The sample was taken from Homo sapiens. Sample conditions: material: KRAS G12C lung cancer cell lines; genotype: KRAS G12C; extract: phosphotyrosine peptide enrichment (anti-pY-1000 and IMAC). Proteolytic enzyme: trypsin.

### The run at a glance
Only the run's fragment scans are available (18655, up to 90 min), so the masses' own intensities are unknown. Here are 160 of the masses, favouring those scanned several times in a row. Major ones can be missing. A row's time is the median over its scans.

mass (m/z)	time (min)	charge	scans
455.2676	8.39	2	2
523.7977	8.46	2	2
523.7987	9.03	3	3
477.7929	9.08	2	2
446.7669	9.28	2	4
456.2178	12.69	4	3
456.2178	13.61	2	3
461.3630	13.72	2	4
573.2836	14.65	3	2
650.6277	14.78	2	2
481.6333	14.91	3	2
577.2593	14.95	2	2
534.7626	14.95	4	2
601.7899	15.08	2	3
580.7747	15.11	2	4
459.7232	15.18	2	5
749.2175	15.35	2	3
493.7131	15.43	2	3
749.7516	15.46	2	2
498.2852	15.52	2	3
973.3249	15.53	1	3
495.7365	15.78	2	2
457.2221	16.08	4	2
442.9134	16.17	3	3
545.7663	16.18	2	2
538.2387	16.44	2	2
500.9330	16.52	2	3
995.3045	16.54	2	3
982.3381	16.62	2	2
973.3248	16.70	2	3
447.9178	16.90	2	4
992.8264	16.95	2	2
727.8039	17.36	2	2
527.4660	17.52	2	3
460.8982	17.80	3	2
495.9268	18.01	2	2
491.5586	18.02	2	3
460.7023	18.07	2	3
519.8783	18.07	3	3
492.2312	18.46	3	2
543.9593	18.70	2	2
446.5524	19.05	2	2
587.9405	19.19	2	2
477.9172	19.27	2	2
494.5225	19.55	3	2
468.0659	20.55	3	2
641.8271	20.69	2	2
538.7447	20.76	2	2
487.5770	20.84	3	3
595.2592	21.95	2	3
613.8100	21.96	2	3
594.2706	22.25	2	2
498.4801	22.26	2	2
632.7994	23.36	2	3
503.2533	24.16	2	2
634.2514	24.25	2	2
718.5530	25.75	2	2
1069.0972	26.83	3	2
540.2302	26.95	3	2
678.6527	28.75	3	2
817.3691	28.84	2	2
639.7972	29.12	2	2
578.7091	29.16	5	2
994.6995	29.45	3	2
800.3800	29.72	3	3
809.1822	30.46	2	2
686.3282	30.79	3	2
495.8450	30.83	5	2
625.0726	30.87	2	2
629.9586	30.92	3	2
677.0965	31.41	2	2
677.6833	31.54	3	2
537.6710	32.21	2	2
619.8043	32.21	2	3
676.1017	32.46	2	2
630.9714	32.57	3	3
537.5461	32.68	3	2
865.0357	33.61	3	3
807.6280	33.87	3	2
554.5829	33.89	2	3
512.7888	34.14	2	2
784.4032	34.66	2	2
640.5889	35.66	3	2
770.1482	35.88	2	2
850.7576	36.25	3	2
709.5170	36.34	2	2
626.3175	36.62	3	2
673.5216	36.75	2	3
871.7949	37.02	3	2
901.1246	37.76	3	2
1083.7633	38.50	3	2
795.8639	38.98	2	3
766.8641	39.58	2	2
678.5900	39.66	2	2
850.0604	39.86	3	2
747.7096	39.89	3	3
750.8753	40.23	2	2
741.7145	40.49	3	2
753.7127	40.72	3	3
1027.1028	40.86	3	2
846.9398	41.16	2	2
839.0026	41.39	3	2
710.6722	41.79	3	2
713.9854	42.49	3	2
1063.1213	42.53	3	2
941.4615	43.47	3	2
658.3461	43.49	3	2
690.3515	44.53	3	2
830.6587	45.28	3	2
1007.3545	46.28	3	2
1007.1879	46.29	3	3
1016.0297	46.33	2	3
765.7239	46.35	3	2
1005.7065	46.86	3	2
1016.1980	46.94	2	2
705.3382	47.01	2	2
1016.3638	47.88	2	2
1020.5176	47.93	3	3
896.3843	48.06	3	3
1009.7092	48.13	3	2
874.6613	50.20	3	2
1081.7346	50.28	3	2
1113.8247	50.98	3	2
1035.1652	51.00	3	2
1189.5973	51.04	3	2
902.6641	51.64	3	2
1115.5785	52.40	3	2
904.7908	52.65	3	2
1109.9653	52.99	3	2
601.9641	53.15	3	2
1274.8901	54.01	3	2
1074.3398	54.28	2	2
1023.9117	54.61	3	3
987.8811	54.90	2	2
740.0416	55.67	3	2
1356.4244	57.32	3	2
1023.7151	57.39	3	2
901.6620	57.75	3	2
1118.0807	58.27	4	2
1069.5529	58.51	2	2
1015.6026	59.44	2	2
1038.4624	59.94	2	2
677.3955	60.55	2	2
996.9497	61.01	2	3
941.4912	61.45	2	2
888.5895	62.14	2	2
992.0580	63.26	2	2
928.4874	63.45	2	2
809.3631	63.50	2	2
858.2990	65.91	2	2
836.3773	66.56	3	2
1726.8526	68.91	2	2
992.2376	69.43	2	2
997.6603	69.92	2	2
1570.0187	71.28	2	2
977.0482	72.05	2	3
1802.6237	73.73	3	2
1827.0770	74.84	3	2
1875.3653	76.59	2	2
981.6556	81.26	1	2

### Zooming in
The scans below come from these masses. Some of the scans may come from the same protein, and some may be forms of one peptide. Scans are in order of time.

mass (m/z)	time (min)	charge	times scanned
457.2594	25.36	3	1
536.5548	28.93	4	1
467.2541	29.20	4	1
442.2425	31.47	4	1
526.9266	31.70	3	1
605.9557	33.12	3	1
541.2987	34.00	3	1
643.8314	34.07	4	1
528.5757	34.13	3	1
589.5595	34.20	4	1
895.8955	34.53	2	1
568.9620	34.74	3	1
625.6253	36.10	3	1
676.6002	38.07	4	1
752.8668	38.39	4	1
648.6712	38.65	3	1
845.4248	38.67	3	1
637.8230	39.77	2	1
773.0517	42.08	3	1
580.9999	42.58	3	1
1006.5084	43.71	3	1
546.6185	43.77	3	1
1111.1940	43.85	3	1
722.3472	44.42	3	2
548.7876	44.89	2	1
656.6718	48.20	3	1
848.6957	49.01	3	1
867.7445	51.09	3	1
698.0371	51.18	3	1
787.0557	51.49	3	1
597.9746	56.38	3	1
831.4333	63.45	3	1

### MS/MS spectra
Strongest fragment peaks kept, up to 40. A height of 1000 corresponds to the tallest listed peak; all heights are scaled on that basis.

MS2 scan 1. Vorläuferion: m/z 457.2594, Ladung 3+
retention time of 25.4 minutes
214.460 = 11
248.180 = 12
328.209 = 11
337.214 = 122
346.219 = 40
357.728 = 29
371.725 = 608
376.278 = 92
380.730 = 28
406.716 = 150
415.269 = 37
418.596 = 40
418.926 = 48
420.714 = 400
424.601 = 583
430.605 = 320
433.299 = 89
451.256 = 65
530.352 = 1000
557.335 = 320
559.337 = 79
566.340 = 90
Assignments: 376.28 y1; 433.30 y2; 530.35 y3; 337.21 b4^2; 420.71 b5^2; 328.21 b4-18^2; 371.73 b5-98^2; 424.60 precursor-98^3; 451.26 precursor-18^3
Ranking:
1. (+229.16)-SISRS(+79.97)PGK(+229.16), probability 0.90

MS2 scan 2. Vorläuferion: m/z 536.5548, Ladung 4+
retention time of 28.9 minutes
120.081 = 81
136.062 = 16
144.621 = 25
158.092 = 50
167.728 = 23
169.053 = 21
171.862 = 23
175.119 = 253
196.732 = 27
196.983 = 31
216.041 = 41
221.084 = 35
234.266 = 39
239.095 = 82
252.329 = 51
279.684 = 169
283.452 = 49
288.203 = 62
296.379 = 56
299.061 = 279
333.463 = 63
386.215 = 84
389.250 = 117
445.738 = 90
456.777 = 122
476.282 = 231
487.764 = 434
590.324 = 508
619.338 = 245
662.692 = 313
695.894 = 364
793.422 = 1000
Assignments: 175.12 y1; 288.20 y2; 389.25 y3; 476.28 y4; 590.32 y5; 793.42 y13^2; 279.68 b3^2; 619.34 b14^3; 158.09 y1-17; 120.08 F immonium
Ranking:
1. (+229.16)-TARPPLREQQFNSTIR, probability 0.90

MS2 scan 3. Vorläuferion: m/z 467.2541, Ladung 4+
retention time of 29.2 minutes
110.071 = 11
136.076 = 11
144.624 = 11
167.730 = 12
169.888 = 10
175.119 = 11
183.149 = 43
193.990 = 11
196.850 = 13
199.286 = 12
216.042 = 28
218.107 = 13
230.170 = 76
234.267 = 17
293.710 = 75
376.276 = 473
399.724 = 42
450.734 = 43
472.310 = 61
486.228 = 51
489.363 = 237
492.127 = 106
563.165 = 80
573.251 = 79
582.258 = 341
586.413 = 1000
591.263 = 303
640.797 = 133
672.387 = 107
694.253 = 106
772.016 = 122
Assignments: no ion series assigned
Ranking: unidentified

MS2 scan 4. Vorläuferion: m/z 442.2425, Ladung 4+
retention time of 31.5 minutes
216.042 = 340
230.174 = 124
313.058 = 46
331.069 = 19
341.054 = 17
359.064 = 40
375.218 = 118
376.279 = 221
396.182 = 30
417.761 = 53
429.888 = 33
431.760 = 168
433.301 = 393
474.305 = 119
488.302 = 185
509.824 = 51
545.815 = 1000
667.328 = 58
Assignments: 376.28 y1; 433.30 y2; 396.18 y4^2; 375.22 b4^2; 431.76 b5^2; 488.30 b6^2; 545.82 b7^2; 667.33 b8^2; 331.07 DY(+79.97)-28 internal; 359.06 DY(+79.97) internal; 216.04 Y(ph) immonium
Ranking:
1. (+229.16)-HRPELIDY(+79.97)GK(+229.16), probability 0.99
Protein: Alpha-actinin-1 (ACTN1, P12814)

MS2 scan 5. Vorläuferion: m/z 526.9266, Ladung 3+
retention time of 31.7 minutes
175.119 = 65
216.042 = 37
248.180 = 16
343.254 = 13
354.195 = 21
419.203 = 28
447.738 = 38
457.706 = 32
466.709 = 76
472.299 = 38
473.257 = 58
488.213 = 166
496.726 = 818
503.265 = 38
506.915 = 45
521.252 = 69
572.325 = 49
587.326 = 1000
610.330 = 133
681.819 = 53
Assignments: 175.12 y1; 496.73 y6^2; 343.25 b1; 472.30 b2; 587.33 b3; 503.27 b6^2; 488.21 y6-17^2; 521.25 precursor-17^3; 419.20 DFR internal; 216.04 Y(ph) immonium
Ranking:
1. (+229.16)-LEDFRDY(+79.97)RR, probability 0.98
Protein: Alpha-actinin-1 (ACTN1, P12814) (or a close relative)

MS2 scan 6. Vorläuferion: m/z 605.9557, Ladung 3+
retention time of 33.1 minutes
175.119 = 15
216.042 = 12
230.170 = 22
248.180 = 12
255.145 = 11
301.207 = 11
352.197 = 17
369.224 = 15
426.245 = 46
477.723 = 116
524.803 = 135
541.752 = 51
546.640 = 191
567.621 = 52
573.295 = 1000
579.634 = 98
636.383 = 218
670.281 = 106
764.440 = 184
Assignments: 175.12 y1; 369.22 y3; 426.25 y4; 636.38 y6; 764.44 y8; 524.80 y10^2; 301.21 b1; 255.15 y2-17; 352.20 y3-17; 670.28 b4-98; 477.72 b6-98^2; 541.75 b8-98^2; 573.30 precursor-98^3; 216.04 Y(ph) immonium; 230.17 tag ion
Ranking:
1. (+229.16)-AGY(+79.97)S(+79.97)QRGAPLGPPR, probability 0.99
Protein: Heterogeneous nuclear ribonucleoprotein R (HNRNPR, O43390)

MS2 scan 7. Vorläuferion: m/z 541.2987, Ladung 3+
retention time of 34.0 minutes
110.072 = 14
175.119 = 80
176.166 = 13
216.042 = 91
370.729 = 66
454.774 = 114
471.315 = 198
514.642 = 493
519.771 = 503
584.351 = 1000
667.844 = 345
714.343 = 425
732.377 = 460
Assignments: 175.12 y1; 584.35 y5; 370.73 y6^2; 454.77 y8^2; 471.32 b3; 714.34 b4; 519.77 b7^2; 667.84 b10^2; 216.04 Y(ph) immonium
Ranking:
1. (+229.16)-GLAY(+79.97)PARPAQLR, probability 0.99
Protein: LEM domain-containing protein 2 (LEMD2, Q8NC56)

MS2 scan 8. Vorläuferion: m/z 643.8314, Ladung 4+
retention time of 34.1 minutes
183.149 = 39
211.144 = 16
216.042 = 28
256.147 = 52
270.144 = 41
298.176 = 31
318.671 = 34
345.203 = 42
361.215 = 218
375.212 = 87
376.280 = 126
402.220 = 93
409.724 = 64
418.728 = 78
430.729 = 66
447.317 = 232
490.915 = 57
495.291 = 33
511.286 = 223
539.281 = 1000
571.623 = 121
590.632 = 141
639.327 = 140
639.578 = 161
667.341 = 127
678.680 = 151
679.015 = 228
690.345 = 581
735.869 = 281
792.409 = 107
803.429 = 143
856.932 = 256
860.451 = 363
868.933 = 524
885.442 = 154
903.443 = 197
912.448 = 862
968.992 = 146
Assignments: 376.28 y1; 447.32 y2; 690.35 y3; 803.43 y4; 860.45 y5; 430.73 y5^2; 868.93 y12^2; 912.45 y13^2; 968.99 y14^2; 678.68 y15^3; 345.20 b1; 402.22 b2; 539.28 b3; 270.14 b3^2; 318.67 b4^2; 375.21 b5^2; 418.73 b6^2; 667.34 b10^2; 735.87 b11^2; 490.92 b11^3; 792.41 b12^2; 856.93 b13^2; 571.62 b13^3; 885.44 b14^2; 590.63 b14^3; 903.44 y13-18^2; 409.72 b6-18^2; 511.29 a3; 639.33 precursor-18^4; 639.58 precursor-17^4; 183.15 PL-28 internal; 211.14 PL internal; 298.18 PLS internal; 216.04 Y(ph) immonium; 679.02 y15^3 iso1
Ranking:
1. (+229.16)-DGHPLSPERDHLEGLY(+79.97)AK(+229.16), probability 0.99
Protein: Partitioning defective 3 homolog B (PARD3B, Q8TEW8)

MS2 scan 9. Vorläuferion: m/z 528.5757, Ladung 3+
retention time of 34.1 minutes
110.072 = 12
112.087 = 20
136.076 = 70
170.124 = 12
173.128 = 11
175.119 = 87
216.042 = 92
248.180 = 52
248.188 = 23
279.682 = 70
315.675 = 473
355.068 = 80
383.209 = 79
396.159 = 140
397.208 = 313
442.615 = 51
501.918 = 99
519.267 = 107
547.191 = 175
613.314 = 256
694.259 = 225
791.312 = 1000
Assignments: 175.12 y1; 547.19 y3; 694.26 y4; 791.31 y5; 396.16 y5^2; 315.68 b3^2; 397.21 b4^2; 519.27 b6^2; 613.31 b3-17; 112.09 R-17 immonium; 136.08 Y immonium; 216.04 Y(ph) immonium
Ranking:
1. (+229.16)-ERDYPFY(+79.97)ER, probability 0.99
Protein: RNA-binding protein 15 (RBM15, Q96T37)

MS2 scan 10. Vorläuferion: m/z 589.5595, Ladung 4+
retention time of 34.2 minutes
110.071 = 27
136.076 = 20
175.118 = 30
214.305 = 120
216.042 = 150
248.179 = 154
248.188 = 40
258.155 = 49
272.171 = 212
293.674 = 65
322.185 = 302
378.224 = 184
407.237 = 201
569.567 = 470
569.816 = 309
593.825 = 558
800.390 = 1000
Assignments: 175.12 y1; 272.17 y2; 258.16 y4^2; 293.67 y5^2; 322.19 y6^2; 407.24 y8^2; 378.22 b6^2; 593.83 b11^2; 800.39 b14^2; 136.08 Y immonium; 216.04 Y(ph) immonium
Ranking:
1. (+229.16)-SARPGGLGSSSLY(+79.97)GLGASRPR, probability 0.55
2. (+229.16)-SARPGGLGS(+79.97)SSLYGLGASRPR, probability 0.10
3. (+229.16)-SARPGGLGSS(+79.97)SLYGLGASRPR, probability 0.10
4. (+229.16)-SARPGGLGSSS(+79.97)LYGLGASRPR, probability 0.10
Too few site-determining ions to place the modification firmly.
Protein: Keratin, type II cytoskeletal 7 (KRT7, P08729) (or a close relative)

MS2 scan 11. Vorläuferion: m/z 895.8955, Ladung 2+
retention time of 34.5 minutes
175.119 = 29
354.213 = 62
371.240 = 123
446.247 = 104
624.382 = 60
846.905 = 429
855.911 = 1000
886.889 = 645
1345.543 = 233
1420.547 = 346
Assignments: 175.12 y1; 371.24 y3; 624.38 y6; 1345.54 y11; 446.25 b2; 1420.55 b10; 354.21 y3-17; 846.91 precursor-98^2; 886.89 precursor-18^2
Ranking:
1. (+229.16)-SEGTY(+79.97)C(+57.02)C(+57.02)GPVPVR, probability 0.90
Protein: Protein-glutamine gamma-glutamyltransferase 2 (TGM2, P21980)

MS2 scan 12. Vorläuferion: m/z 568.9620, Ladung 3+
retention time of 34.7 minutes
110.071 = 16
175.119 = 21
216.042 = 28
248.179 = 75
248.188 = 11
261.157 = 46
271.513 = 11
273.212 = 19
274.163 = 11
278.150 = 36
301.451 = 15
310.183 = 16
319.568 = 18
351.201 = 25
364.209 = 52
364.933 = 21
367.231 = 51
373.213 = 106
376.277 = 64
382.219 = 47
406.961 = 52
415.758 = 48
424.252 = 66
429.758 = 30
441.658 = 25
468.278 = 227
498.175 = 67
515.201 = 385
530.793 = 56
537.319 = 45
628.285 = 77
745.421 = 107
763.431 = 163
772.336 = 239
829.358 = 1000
Assignments: 175.12 y1; 515.20 y3; 628.29 y4; 772.34 y6; 829.36 y7; 367.23 b1; 468.28 b2; 763.43 b5; 382.22 b5^2; 498.18 y3-17; 274.16 b3-18^2; 745.42 b5-18; 373.21 b5-18^2; 429.76 b6-18^2; 110.07 H immonium; 216.04 Y(ph) immonium
Ranking:
1. (+229.16)-HTPPTIGGSLPY(+79.97)R, probability 0.99
Protein: Abl interactor 2 (ABI2, Q9NYB9)

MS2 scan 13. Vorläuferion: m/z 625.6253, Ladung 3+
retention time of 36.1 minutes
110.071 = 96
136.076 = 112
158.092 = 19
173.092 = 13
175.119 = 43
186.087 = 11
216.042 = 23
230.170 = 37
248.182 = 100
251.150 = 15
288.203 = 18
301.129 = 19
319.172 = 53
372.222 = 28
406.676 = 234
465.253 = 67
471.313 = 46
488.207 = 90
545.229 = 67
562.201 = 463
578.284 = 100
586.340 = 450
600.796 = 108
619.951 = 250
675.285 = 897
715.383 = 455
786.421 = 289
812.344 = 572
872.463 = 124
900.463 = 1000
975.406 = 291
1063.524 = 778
Assignments: 175.12 y1; 319.17 y3; 562.20 y4; 675.29 y5; 812.34 y6; 406.68 y6^2; 975.41 y7; 488.21 y7^2; 545.23 y8^2; 471.31 b2; 586.34 b3; 715.38 b4; 786.42 b5; 900.46 b6; 1063.52 b7; 600.80 b8^2; 158.09 y1-17; 872.46 a6; 619.95 precursor-17^3; 186.09 AN internal; 251.15 HL internal; 301.13 YH internal; 110.07 H immonium; 136.08 Y immonium; 216.04 Y(ph) immonium; 230.17 tag ion
Ranking:
1. (+229.16)-LQDEANYHLY(+79.97)GSR, probability 0.99
Protein: Receptor-interacting serine/threonine-protein kinase 1 (RIPK1, Q13546)

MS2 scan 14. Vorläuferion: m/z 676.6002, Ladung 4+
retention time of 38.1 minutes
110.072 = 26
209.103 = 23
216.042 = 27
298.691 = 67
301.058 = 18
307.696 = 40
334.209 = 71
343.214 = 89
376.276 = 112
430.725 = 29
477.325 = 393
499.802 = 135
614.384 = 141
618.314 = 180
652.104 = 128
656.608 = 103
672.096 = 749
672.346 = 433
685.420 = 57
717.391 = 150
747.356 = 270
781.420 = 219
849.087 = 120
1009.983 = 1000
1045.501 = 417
Assignments: 376.28 y1; 477.33 y2; 614.38 y3; 307.70 y3^2; 685.42 y4; 343.21 y4^2; 618.31 b4; 747.36 b5; 717.39 b9^2; 781.42 b10^2; 1009.98 b13^2; 1045.50 b14^2; 298.69 y3-18^2; 334.21 y4-18^2; 652.10 precursor-98^4; 672.10 precursor-18^4; 672.35 precursor-17^4; 209.10 AH internal; 110.07 H immonium; 216.04 Y(ph) immonium
Ranking:
1. (+229.16)-AMADELSEK(+229.16)QVY(+79.97)DAHTK(+229.16), probability 0.99
Protein: Caveolin-1 (CAV1, Q03135)

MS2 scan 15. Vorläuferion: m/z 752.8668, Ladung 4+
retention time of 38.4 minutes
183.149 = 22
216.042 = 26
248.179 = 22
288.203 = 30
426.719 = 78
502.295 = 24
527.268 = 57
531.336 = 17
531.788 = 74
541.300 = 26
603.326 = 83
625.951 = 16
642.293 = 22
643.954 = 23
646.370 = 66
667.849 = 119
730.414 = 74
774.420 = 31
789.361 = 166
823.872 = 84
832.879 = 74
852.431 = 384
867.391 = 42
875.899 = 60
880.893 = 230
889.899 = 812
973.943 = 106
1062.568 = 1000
Assignments: no ion series assigned
Ranking: unidentified

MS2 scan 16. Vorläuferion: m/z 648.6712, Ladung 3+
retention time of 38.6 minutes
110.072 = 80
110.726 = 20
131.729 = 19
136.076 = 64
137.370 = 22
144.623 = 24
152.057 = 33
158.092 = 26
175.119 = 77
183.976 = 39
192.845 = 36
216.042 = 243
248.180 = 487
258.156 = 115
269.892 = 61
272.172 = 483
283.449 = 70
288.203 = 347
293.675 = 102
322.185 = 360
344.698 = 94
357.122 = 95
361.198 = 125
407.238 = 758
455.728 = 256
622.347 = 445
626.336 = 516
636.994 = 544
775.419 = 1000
Assignments: 175.12 y1; 272.17 y2; 258.16 y4^2; 293.68 y5^2; 322.19 y6^2; 407.24 y8^2; 775.42 b7; 158.09 y1-17; 626.34 y6-17; 357.12 LY(+79.97) internal; 136.08 Y immonium; 216.04 Y(ph) immonium
Ranking:
1. (+229.16)-GGLGSSSLY(+79.97)GLGASRPR, probability 0.45
2. (+229.16)-GGLGSSS(+79.97)LYGLGASRPR, probability 0.10
3. (+229.16)-GGLGS(+79.97)SSLYGLGASRPR, probability 0.10
4. (+229.16)-GGLGSS(+79.97)SLYGLGASRPR, probability 0.10
Too few site-determining ions to place the modification firmly.
Protein: Keratin, type II cytoskeletal 7 (KRT7, P08729) (or a close relative), if the peptide is right

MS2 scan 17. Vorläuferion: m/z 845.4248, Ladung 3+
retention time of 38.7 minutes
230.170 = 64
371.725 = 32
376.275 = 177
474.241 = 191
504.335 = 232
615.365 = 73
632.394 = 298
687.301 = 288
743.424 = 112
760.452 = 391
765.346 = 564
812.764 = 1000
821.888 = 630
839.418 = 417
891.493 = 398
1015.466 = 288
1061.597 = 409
Assignments: 376.28 y1; 504.34 y2; 632.39 y3; 760.45 y4; 891.49 y5; 1061.60 y7; 474.24 b2; 687.30 b9^2; 765.35 b11^2; 821.89 b12^2; 1015.47 b15^2; 615.37 y3-17; 743.42 y4-17; 839.42 precursor-17^3; 230.17 tag ion
Ranking:
1. (+229.16)-EDSARVY(+79.97)ENVGLMQQQK(+229.16) selected as M+1, probability 0.98
Protein: Tyrosine-protein phosphatase non-receptor type 11 (PTPN11, Q06124)

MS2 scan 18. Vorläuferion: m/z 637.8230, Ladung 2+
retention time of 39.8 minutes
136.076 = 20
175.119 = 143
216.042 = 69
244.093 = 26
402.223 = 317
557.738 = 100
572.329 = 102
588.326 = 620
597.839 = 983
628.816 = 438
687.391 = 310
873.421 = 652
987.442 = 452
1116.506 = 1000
Assignments: 175.12 y1; 873.42 y7; 402.22 b2; 588.33 b4; 687.39 b5; 987.44 b7; 628.82 precursor-18^2; 136.08 Y immonium; 216.04 Y(ph) immonium
Ranking:
1. (+229.16)-GDSVVY(+79.97)GLR, probability 0.90
Protein: Osteopontin (SPP1, P10451)

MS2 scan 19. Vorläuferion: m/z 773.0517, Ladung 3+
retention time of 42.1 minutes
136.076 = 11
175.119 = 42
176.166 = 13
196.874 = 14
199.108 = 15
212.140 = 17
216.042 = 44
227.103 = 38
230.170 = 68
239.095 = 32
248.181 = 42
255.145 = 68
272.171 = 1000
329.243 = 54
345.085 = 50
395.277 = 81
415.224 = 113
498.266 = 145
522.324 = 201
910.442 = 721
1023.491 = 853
Assignments: 175.12 y1; 272.17 y2; 498.27 y4; 329.24 b1; 522.32 b5^2; 910.44 b10^2; 1023.49 b12^2; 255.15 y2-17; 199.11 PE-28 internal; 227.10 PE internal; 136.08 Y immonium; 216.04 Y(ph) immonium; 230.17 tag ion
Ranking:
1. (+229.16)-VK(+229.16)MPEQEY(+79.97)EFPEPR, probability 0.90
Protein: Anthrax toxin receptor 1 (ANTXR1, Q9H6X2)

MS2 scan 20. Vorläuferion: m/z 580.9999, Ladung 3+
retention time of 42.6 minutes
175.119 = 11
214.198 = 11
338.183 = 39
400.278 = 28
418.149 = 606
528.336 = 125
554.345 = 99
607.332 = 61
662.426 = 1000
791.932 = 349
Assignments: 175.12 y1; 418.15 y2; 607.33 y7^2; 400.28 b2; 528.34 b3; 662.43 b8^2
Ranking:
1. (+229.16)-GLQPLK(+229.16)LDY(+79.97)R, probability 0.90
Protein: Protein scribble homolog (SCRIB, Q14160)

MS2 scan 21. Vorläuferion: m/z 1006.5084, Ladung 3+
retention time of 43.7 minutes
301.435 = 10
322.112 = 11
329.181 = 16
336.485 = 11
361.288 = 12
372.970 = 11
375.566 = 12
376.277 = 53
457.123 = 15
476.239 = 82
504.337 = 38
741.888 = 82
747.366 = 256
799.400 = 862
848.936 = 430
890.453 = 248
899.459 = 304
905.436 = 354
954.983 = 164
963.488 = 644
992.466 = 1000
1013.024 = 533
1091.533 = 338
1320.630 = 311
Assignments: 376.28 y1; 504.34 y2; 747.37 y3; 905.44 y5; 992.47 y6; 1091.53 y7; 1320.63 y9; 476.24 b2; 741.89 b9^2; 799.40 b10^2; 848.94 b11^2; 899.46 b12^2; 963.49 b13^2; 1013.02 b14^2; 890.45 b12-18^2; 954.98 b13-17^2; 329.18 VTQ internal
Ranking:
1. (+229.16)-MDK(+229.16)NASTFEDVTQVSSAY(+79.97)QK(+229.16) selected as M+1, probability 0.99
Protein: Src substrate cortactin (CTTN, Q14247)

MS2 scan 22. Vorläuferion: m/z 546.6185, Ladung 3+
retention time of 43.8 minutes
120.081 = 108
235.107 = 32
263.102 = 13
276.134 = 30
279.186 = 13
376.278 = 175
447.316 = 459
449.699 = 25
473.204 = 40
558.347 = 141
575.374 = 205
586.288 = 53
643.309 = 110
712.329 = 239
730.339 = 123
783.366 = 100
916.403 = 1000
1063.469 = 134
Assignments: 376.28 y1; 447.32 y2; 575.37 y3; 473.20 b1; 586.29 b2; 643.31 b3; 730.34 b4; 916.40 b6; 1063.47 b7; 558.35 y3-17; 712.33 b4-18; 783.37 b5-18; 235.11 DF-28 internal; 263.10 DF internal; 276.13 FQ internal; 120.08 F immonium
Ranking:
1. (+229.16)-Y(+79.97)IGSADFQAK(+229.16), probability 0.99
Protein: G-protein coupled receptor 176 (GPR176, Q14439)

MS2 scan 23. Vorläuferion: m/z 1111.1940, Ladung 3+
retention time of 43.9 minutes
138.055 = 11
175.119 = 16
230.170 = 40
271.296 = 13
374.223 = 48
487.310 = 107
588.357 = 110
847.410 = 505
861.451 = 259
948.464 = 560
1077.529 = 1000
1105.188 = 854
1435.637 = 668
Assignments: 175.12 y1; 847.41 y7; 948.46 y13^2; 374.22 b2; 487.31 b3; 588.36 b4; 861.45 b7; 1077.53 b9; 1435.64 b12; 1105.19 precursor-17^3; 230.17 tag ion
Ranking:
1. (+229.16)-GSLTGSETDNEDVYTFK(+229.16)T(+79.97)PSNTLC(+57.02)R selected as M+1, probability 0.65
2. (+229.16)-GSLTGSETDNEDVY(+79.97)TFK(+229.16)TPSNTLC(+57.02)R selected as M+1, probability 0.15
3. (+229.16)-GSLTGSETDNEDVYT(+79.97)FK(+229.16)TPSNTLC(+57.02)R selected as M+1, probability 0.05
Too few site-determining ions to place the modification firmly.
Protein: GRB2-associated-binding protein 2 (GAB2, Q9UQC2)

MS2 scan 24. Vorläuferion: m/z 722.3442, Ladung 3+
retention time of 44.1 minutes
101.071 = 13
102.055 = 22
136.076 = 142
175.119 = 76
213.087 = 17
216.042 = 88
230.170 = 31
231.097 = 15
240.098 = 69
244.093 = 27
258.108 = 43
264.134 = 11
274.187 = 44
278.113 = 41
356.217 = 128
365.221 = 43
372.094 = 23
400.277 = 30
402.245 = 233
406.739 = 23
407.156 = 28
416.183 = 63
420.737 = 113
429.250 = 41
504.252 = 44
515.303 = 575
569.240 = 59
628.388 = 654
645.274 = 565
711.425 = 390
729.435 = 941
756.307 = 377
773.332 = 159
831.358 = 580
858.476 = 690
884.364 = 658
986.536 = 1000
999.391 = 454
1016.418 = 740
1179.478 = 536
Assignments: 175.12 y1; 274.19 y2; 402.25 y4; 645.27 y5; 773.33 y6; 1016.42 y8; 1179.48 y9; 400.28 b2; 515.30 b3; 628.39 b4; 729.44 b5; 858.48 b6; 986.54 b7; 756.31 y6-17; 884.36 y7-18; 999.39 y8-17; 711.43 b5-18; 213.09 TE-18 internal; 231.10 TE internal; 240.10 EQ-18 internal; 244.09 NE internal; 258.11 EQ internal; 278.11 YN internal; 372.09 QY(+79.97) internal; 407.16 YNE internal; 101.07 Q immonium; 102.06 E immonium; 136.08 Y immonium; 216.04 Y(ph) immonium; 230.17 tag ion
Ranking:
1. (+229.16)-VADLTEQYNEQY(+79.97)GAVR, probability 0.99
Protein: RNA-binding protein 4 (RBM4, Q9BWF3)

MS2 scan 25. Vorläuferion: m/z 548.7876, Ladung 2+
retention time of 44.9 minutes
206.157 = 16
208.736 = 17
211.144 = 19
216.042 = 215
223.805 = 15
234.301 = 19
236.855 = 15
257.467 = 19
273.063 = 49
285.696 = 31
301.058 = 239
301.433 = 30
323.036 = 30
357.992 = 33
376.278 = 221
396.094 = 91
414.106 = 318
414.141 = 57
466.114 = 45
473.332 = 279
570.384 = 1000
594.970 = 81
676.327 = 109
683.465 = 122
Assignments: 376.28 y1; 473.33 y2; 570.38 y3; 683.47 y4; 414.11 b3; 396.09 b3-18; 211.14 LP internal; 273.06 GY(+79.97)-28 internal; 301.06 GY(+79.97) internal; 414.14 GY(+79.97)L internal; 216.04 Y(ph) immonium
Ranking:
1. (+42.01)-AGY(+79.97)LPPK(+229.16), probability 0.98
Protein: Phospholipid scramblase 3 (PLSCR3, Q9NRY6)

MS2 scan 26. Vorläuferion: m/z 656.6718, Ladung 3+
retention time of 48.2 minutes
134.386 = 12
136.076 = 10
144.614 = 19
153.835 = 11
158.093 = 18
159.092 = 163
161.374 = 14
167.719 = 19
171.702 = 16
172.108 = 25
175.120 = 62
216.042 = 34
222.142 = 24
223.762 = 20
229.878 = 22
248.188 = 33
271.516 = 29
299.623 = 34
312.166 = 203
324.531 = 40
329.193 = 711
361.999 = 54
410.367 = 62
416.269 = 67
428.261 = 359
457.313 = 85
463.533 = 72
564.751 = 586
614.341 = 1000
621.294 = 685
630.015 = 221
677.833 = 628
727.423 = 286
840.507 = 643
Assignments: 175.12 y1; 329.19 y3; 428.26 y4; 614.34 y5; 727.42 y6; 840.51 y7; 457.31 b2; 564.75 b7^2; 621.29 b8^2; 677.83 b9^2; 158.09 y1-17; 312.17 y3-17; 136.08 Y immonium; 159.09 W immonium; 216.04 Y(ph) immonium
Ranking:
1. (+229.16)-ARPSEY(+79.97)DLLWVPGR, probability 0.98
Protein: Partitioning defective 3 homolog B (PARD3B, Q8TEW8)

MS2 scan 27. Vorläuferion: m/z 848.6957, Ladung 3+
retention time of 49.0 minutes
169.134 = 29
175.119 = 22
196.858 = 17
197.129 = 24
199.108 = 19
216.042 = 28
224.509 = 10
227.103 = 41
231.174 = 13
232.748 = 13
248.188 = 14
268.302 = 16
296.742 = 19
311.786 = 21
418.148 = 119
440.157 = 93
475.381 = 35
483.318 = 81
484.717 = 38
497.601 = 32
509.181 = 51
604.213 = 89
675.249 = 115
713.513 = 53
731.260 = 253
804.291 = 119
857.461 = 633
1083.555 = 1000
Assignments: 175.12 y1; 418.15 y2; 604.21 y4; 675.25 y5; 804.29 y6; 731.26 y11^2; 483.32 b3; 857.46 b7; 1083.56 b9; 169.13 PV-28 internal; 197.13 PV internal; 199.11 EP-28 internal; 227.10 EP internal; 440.16 PVY(+79.97) internal; 216.04 Y(ph) immonium
Ranking:
1. (+229.16)-GPVSGTEPEPVY(+79.97)SMEAADY(+79.97)R, probability 0.80
2. (+229.16)-GPVSGTEPEPVYS(+79.97)MEAADY(+79.97)R, probability 0.05
Too few site-determining ions to place the modification firmly.
Protein: Src substrate cortactin (CTTN, Q14247)

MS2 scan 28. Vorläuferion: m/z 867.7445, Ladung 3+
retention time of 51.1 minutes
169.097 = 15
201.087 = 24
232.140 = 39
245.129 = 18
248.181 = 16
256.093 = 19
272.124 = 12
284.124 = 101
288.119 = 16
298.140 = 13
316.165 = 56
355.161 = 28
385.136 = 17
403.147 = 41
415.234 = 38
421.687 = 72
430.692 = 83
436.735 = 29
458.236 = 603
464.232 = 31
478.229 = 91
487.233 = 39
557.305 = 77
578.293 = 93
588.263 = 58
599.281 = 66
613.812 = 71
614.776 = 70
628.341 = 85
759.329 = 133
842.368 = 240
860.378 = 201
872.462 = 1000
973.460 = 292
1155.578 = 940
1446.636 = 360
Assignments: 232.14 y2; 458.24 y4; 557.31 y5; 628.34 y6; 872.46 y8; 436.74 y8^2; 1155.58 y11; 578.29 y11^2; 613.81 y12^2; 759.33 b4; 860.38 b5; 973.46 b6; 1446.64 b11; 842.37 b5-18; 169.10 AP internal; 201.09 AE internal; 245.13 PF internal; 272.12 AEA internal; 284.12 PAD internal; 288.12 SAE internal; 298.14 EAP internal; 316.17 PFA internal; 355.16 APAD internal; 403.15 DSAE internal; 415.23 PFAV internal; 599.28 PADPFA internal
Ranking:
1. (+229.16)-SAY(+79.97)QTIDSAEAPADPFAVPEGR, probability 0.90
Protein: Type-1 angiotensin II receptor-associated protein (AGTRAP, Q6RW13)

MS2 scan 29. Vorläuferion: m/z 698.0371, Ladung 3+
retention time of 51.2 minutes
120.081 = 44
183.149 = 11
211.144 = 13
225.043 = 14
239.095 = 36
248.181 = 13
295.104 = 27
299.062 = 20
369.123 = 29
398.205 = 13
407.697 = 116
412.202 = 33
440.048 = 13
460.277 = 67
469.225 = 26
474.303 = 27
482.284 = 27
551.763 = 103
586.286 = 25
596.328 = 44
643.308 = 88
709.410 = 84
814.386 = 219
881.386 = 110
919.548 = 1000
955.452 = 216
Assignments: 482.28 y4; 596.33 y5; 709.41 y6; 919.55 y8; 460.28 y8^2; 586.29 b2; 643.31 b3; 955.45 b6; 183.15 PI-28 internal; 211.14 PI internal; 120.08 F immonium
Ranking:
1. (+229.16)-LY(+79.97)GPTNFAPIINHVAR, probability 0.90
Protein: Copine-1 (CPNE1, Q99829)

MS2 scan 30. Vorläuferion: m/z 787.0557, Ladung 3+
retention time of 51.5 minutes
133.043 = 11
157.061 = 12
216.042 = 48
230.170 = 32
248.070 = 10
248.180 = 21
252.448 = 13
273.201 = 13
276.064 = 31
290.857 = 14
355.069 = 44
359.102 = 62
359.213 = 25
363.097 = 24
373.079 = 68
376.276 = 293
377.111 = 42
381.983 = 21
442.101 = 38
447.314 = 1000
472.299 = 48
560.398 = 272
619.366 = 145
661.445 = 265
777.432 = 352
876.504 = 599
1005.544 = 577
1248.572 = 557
Assignments: 376.28 y1; 447.31 y2; 560.40 y3; 661.45 y4; 359.21 b1; 472.30 b2; 619.37 b3; 777.43 b5; 876.50 b6; 1005.54 b7; 1248.57 b8; 248.07 SC(+57.02) internal; 276.06 C(+57.02)D internal; 355.07 EY(+79.97)-18 internal; 359.10 C(+57.02)DT-18 internal; 363.10 SC(+57.02)D internal; 373.08 EY(+79.97) internal; 377.11 C(+57.02)DT internal; 133.04 C(cam) immonium; 216.04 Y(ph) immonium; 230.17 tag ion
Ranking:
1. (+229.16)-EIFTGVEY(+79.97)SSC(+57.02)DTIAK(+229.16) selected as M+1, probability 0.75
2. (+229.16)-EIFTGVEYSS(+79.97)C(+57.02)DTIAK(+229.16) selected as M+1, probability 0.15
3. (+229.16)-EIFTGVEYS(+79.97)SC(+57.02)DTIAK(+229.16) selected as M+1, probability 0.10
Too few site-determining ions to place the modification firmly.
Protein: Ephrin type-A receptor 3 (EPHA3, P29320)

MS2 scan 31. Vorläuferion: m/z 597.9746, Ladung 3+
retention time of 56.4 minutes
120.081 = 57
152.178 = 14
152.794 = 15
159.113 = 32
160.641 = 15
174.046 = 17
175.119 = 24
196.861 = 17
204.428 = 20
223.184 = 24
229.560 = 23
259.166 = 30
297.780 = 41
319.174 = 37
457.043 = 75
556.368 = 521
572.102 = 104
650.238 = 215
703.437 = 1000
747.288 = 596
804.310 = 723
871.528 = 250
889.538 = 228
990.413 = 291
Assignments: 175.12 y1; 650.24 y4; 747.29 y5; 804.31 y6; 990.41 y8; 556.37 b3; 703.44 b4; 889.54 b6; 871.53 b6-18; 120.08 F immonium
Ranking:
1. (+229.16)-IVNFVSVGPTY(+79.97)MR, probability 0.99
Protein: Interleukin-4 receptor subunit alpha (IL4R, P24394)

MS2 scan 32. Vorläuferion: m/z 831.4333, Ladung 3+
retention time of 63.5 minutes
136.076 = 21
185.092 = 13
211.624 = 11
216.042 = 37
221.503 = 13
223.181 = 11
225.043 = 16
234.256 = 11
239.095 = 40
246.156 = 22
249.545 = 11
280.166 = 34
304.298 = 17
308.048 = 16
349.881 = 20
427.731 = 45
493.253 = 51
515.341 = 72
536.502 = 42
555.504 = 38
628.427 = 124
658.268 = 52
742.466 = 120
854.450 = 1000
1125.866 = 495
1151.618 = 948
Assignments: 246.16 y2; 854.45 y7; 427.73 y7^2; 1151.62 y10; 515.34 b3; 628.43 b4; 742.47 b5; 185.09 PS internal; 136.08 Y immonium; 216.04 Y(ph) immonium
Ranking:
1. (+229.16)-TALLNY(+79.97)ENLPSLPPVWEAR, probability 0.90
Protein: Fibroblast growth factor receptor substrate 2 (FRS2, Q8WU20)

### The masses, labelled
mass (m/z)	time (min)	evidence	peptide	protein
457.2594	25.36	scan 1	(+229.16)-SISRS(+79.97)PGK(+229.16)	-
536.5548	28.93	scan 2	(+229.16)-TARPPLREQQFNSTIR	-
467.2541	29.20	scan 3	no label	-
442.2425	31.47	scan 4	(+229.16)-HRPELIDY(+79.97)GK(+229.16)	ACTN1
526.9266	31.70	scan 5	(+229.16)-LEDFRDY(+79.97)RR	ACTN1 (or a close relative)
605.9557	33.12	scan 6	(+229.16)-AGY(+79.97)S(+79.97)QRGAPLGPPR	HNRNPR
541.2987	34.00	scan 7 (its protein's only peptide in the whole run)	(+229.16)-GLAY(+79.97)PARPAQLR	LEMD2 (rests on one peptide)
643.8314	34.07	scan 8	(+229.16)-DGHPLSPERDHLEGLY(+79.97)AK(+229.16)	PARD3B
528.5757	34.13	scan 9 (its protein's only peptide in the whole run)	(+229.16)-ERDYPFY(+79.97)ER	RBM15 (rests on one peptide)
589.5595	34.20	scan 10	(+229.16)-SARPGGLGSSSLY(+79.97)GLGASRPR (site uncertain)	KRT7 (or a close relative)
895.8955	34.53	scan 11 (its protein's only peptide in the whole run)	(+229.16)-SEGTY(+79.97)C(+57.02)C(+57.02)GPVPVR	TGM2 (rests on one peptide)
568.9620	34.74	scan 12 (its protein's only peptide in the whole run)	(+229.16)-HTPPTIGGSLPY(+79.97)R	ABI2 (rests on one peptide)
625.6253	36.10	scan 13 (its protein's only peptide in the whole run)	(+229.16)-LQDEANYHLY(+79.97)GSR	RIPK1 (rests on one peptide)
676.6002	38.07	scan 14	(+229.16)-AMADELSEK(+229.16)QVY(+79.97)DAHTK(+229.16)	CAV1
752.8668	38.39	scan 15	no label	-
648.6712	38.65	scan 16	(+229.16)-GGLGSSSLY(+79.97)GLGASRPR (only a guess)	KRT7 (or a close relative), if the peptide is right
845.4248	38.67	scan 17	(+229.16)-EDSARVY(+79.97)ENVGLMQQQK(+229.16) selected as M+1	PTPN11
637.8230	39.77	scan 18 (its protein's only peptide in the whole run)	(+229.16)-GDSVVY(+79.97)GLR	SPP1 (rests on one peptide)
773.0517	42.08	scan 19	(+229.16)-VK(+229.16)MPEQEY(+79.97)EFPEPR	ANTXR1
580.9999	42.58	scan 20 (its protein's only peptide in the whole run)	(+229.16)-GLQPLK(+229.16)LDY(+79.97)R	SCRIB (rests on one peptide)
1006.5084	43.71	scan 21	(+229.16)-MDK(+229.16)NASTFEDVTQVSSAY(+79.97)QK(+229.16) selected as M+1	CTTN
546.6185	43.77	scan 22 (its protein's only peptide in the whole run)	(+229.16)-Y(+79.97)IGSADFQAK(+229.16)	GPR176 (rests on one peptide)
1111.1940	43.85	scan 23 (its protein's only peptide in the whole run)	(+229.16)-GSLTGSETDNEDVYTFK(+229.16)T(+79.97)PSNTLC(+57.02)R selected as M+1 (site uncertain)	GAB2 (rests on one peptide)
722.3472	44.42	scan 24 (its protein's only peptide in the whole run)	(+229.16)-VADLTEQYNEQY(+79.97)GAVR	RBM4 (rests on one peptide)
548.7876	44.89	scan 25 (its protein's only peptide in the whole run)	(+42.01)-AGY(+79.97)LPPK(+229.16)	PLSCR3 (rests on one peptide)
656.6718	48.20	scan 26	(+229.16)-ARPSEY(+79.97)DLLWVPGR	PARD3B
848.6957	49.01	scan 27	(+229.16)-GPVSGTEPEPVY(+79.97)SMEAADY(+79.97)R (site uncertain)	CTTN
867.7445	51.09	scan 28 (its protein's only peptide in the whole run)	(+229.16)-SAY(+79.97)QTIDSAEAPADPFAVPEGR	AGTRAP (rests on one peptide)
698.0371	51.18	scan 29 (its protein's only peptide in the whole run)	(+229.16)-LY(+79.97)GPTNFAPIINHVAR	CPNE1 (rests on one peptide)
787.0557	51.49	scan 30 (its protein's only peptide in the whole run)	(+229.16)-EIFTGVEY(+79.97)SSC(+57.02)DTIAK(+229.16) selected as M+1 (site uncertain)	EPHA3 (rests on one peptide)
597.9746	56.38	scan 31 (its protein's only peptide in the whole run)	(+229.16)-IVNFVSVGPTY(+79.97)MR	IL4R (rests on one peptide)
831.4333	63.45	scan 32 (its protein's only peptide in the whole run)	(+229.16)-TALLNY(+79.97)ENLPSLPPVWEAR	FRS2 (rests on one peptide)

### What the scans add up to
- Scans 4 and 5: 2 peptides of Alpha-actinin-1 (ACTN1, P12814). These scans cover residues 186-195 and 313-321 of its 892 residues. 1 of the peptides could also come from a close relative.
- Scans 8 and 26: 2 peptides of Partitioning defective 3 homolog B (PARD3B, Q8TEW8). These scans cover residues 985-1002 and 1051-1064 of its 1205 residues.
- Scans 21 and 27: 2 peptides of Src substrate cortactin (CTTN, Q14247). These scans cover residues 317-336 and 435-454 of its 550 residues.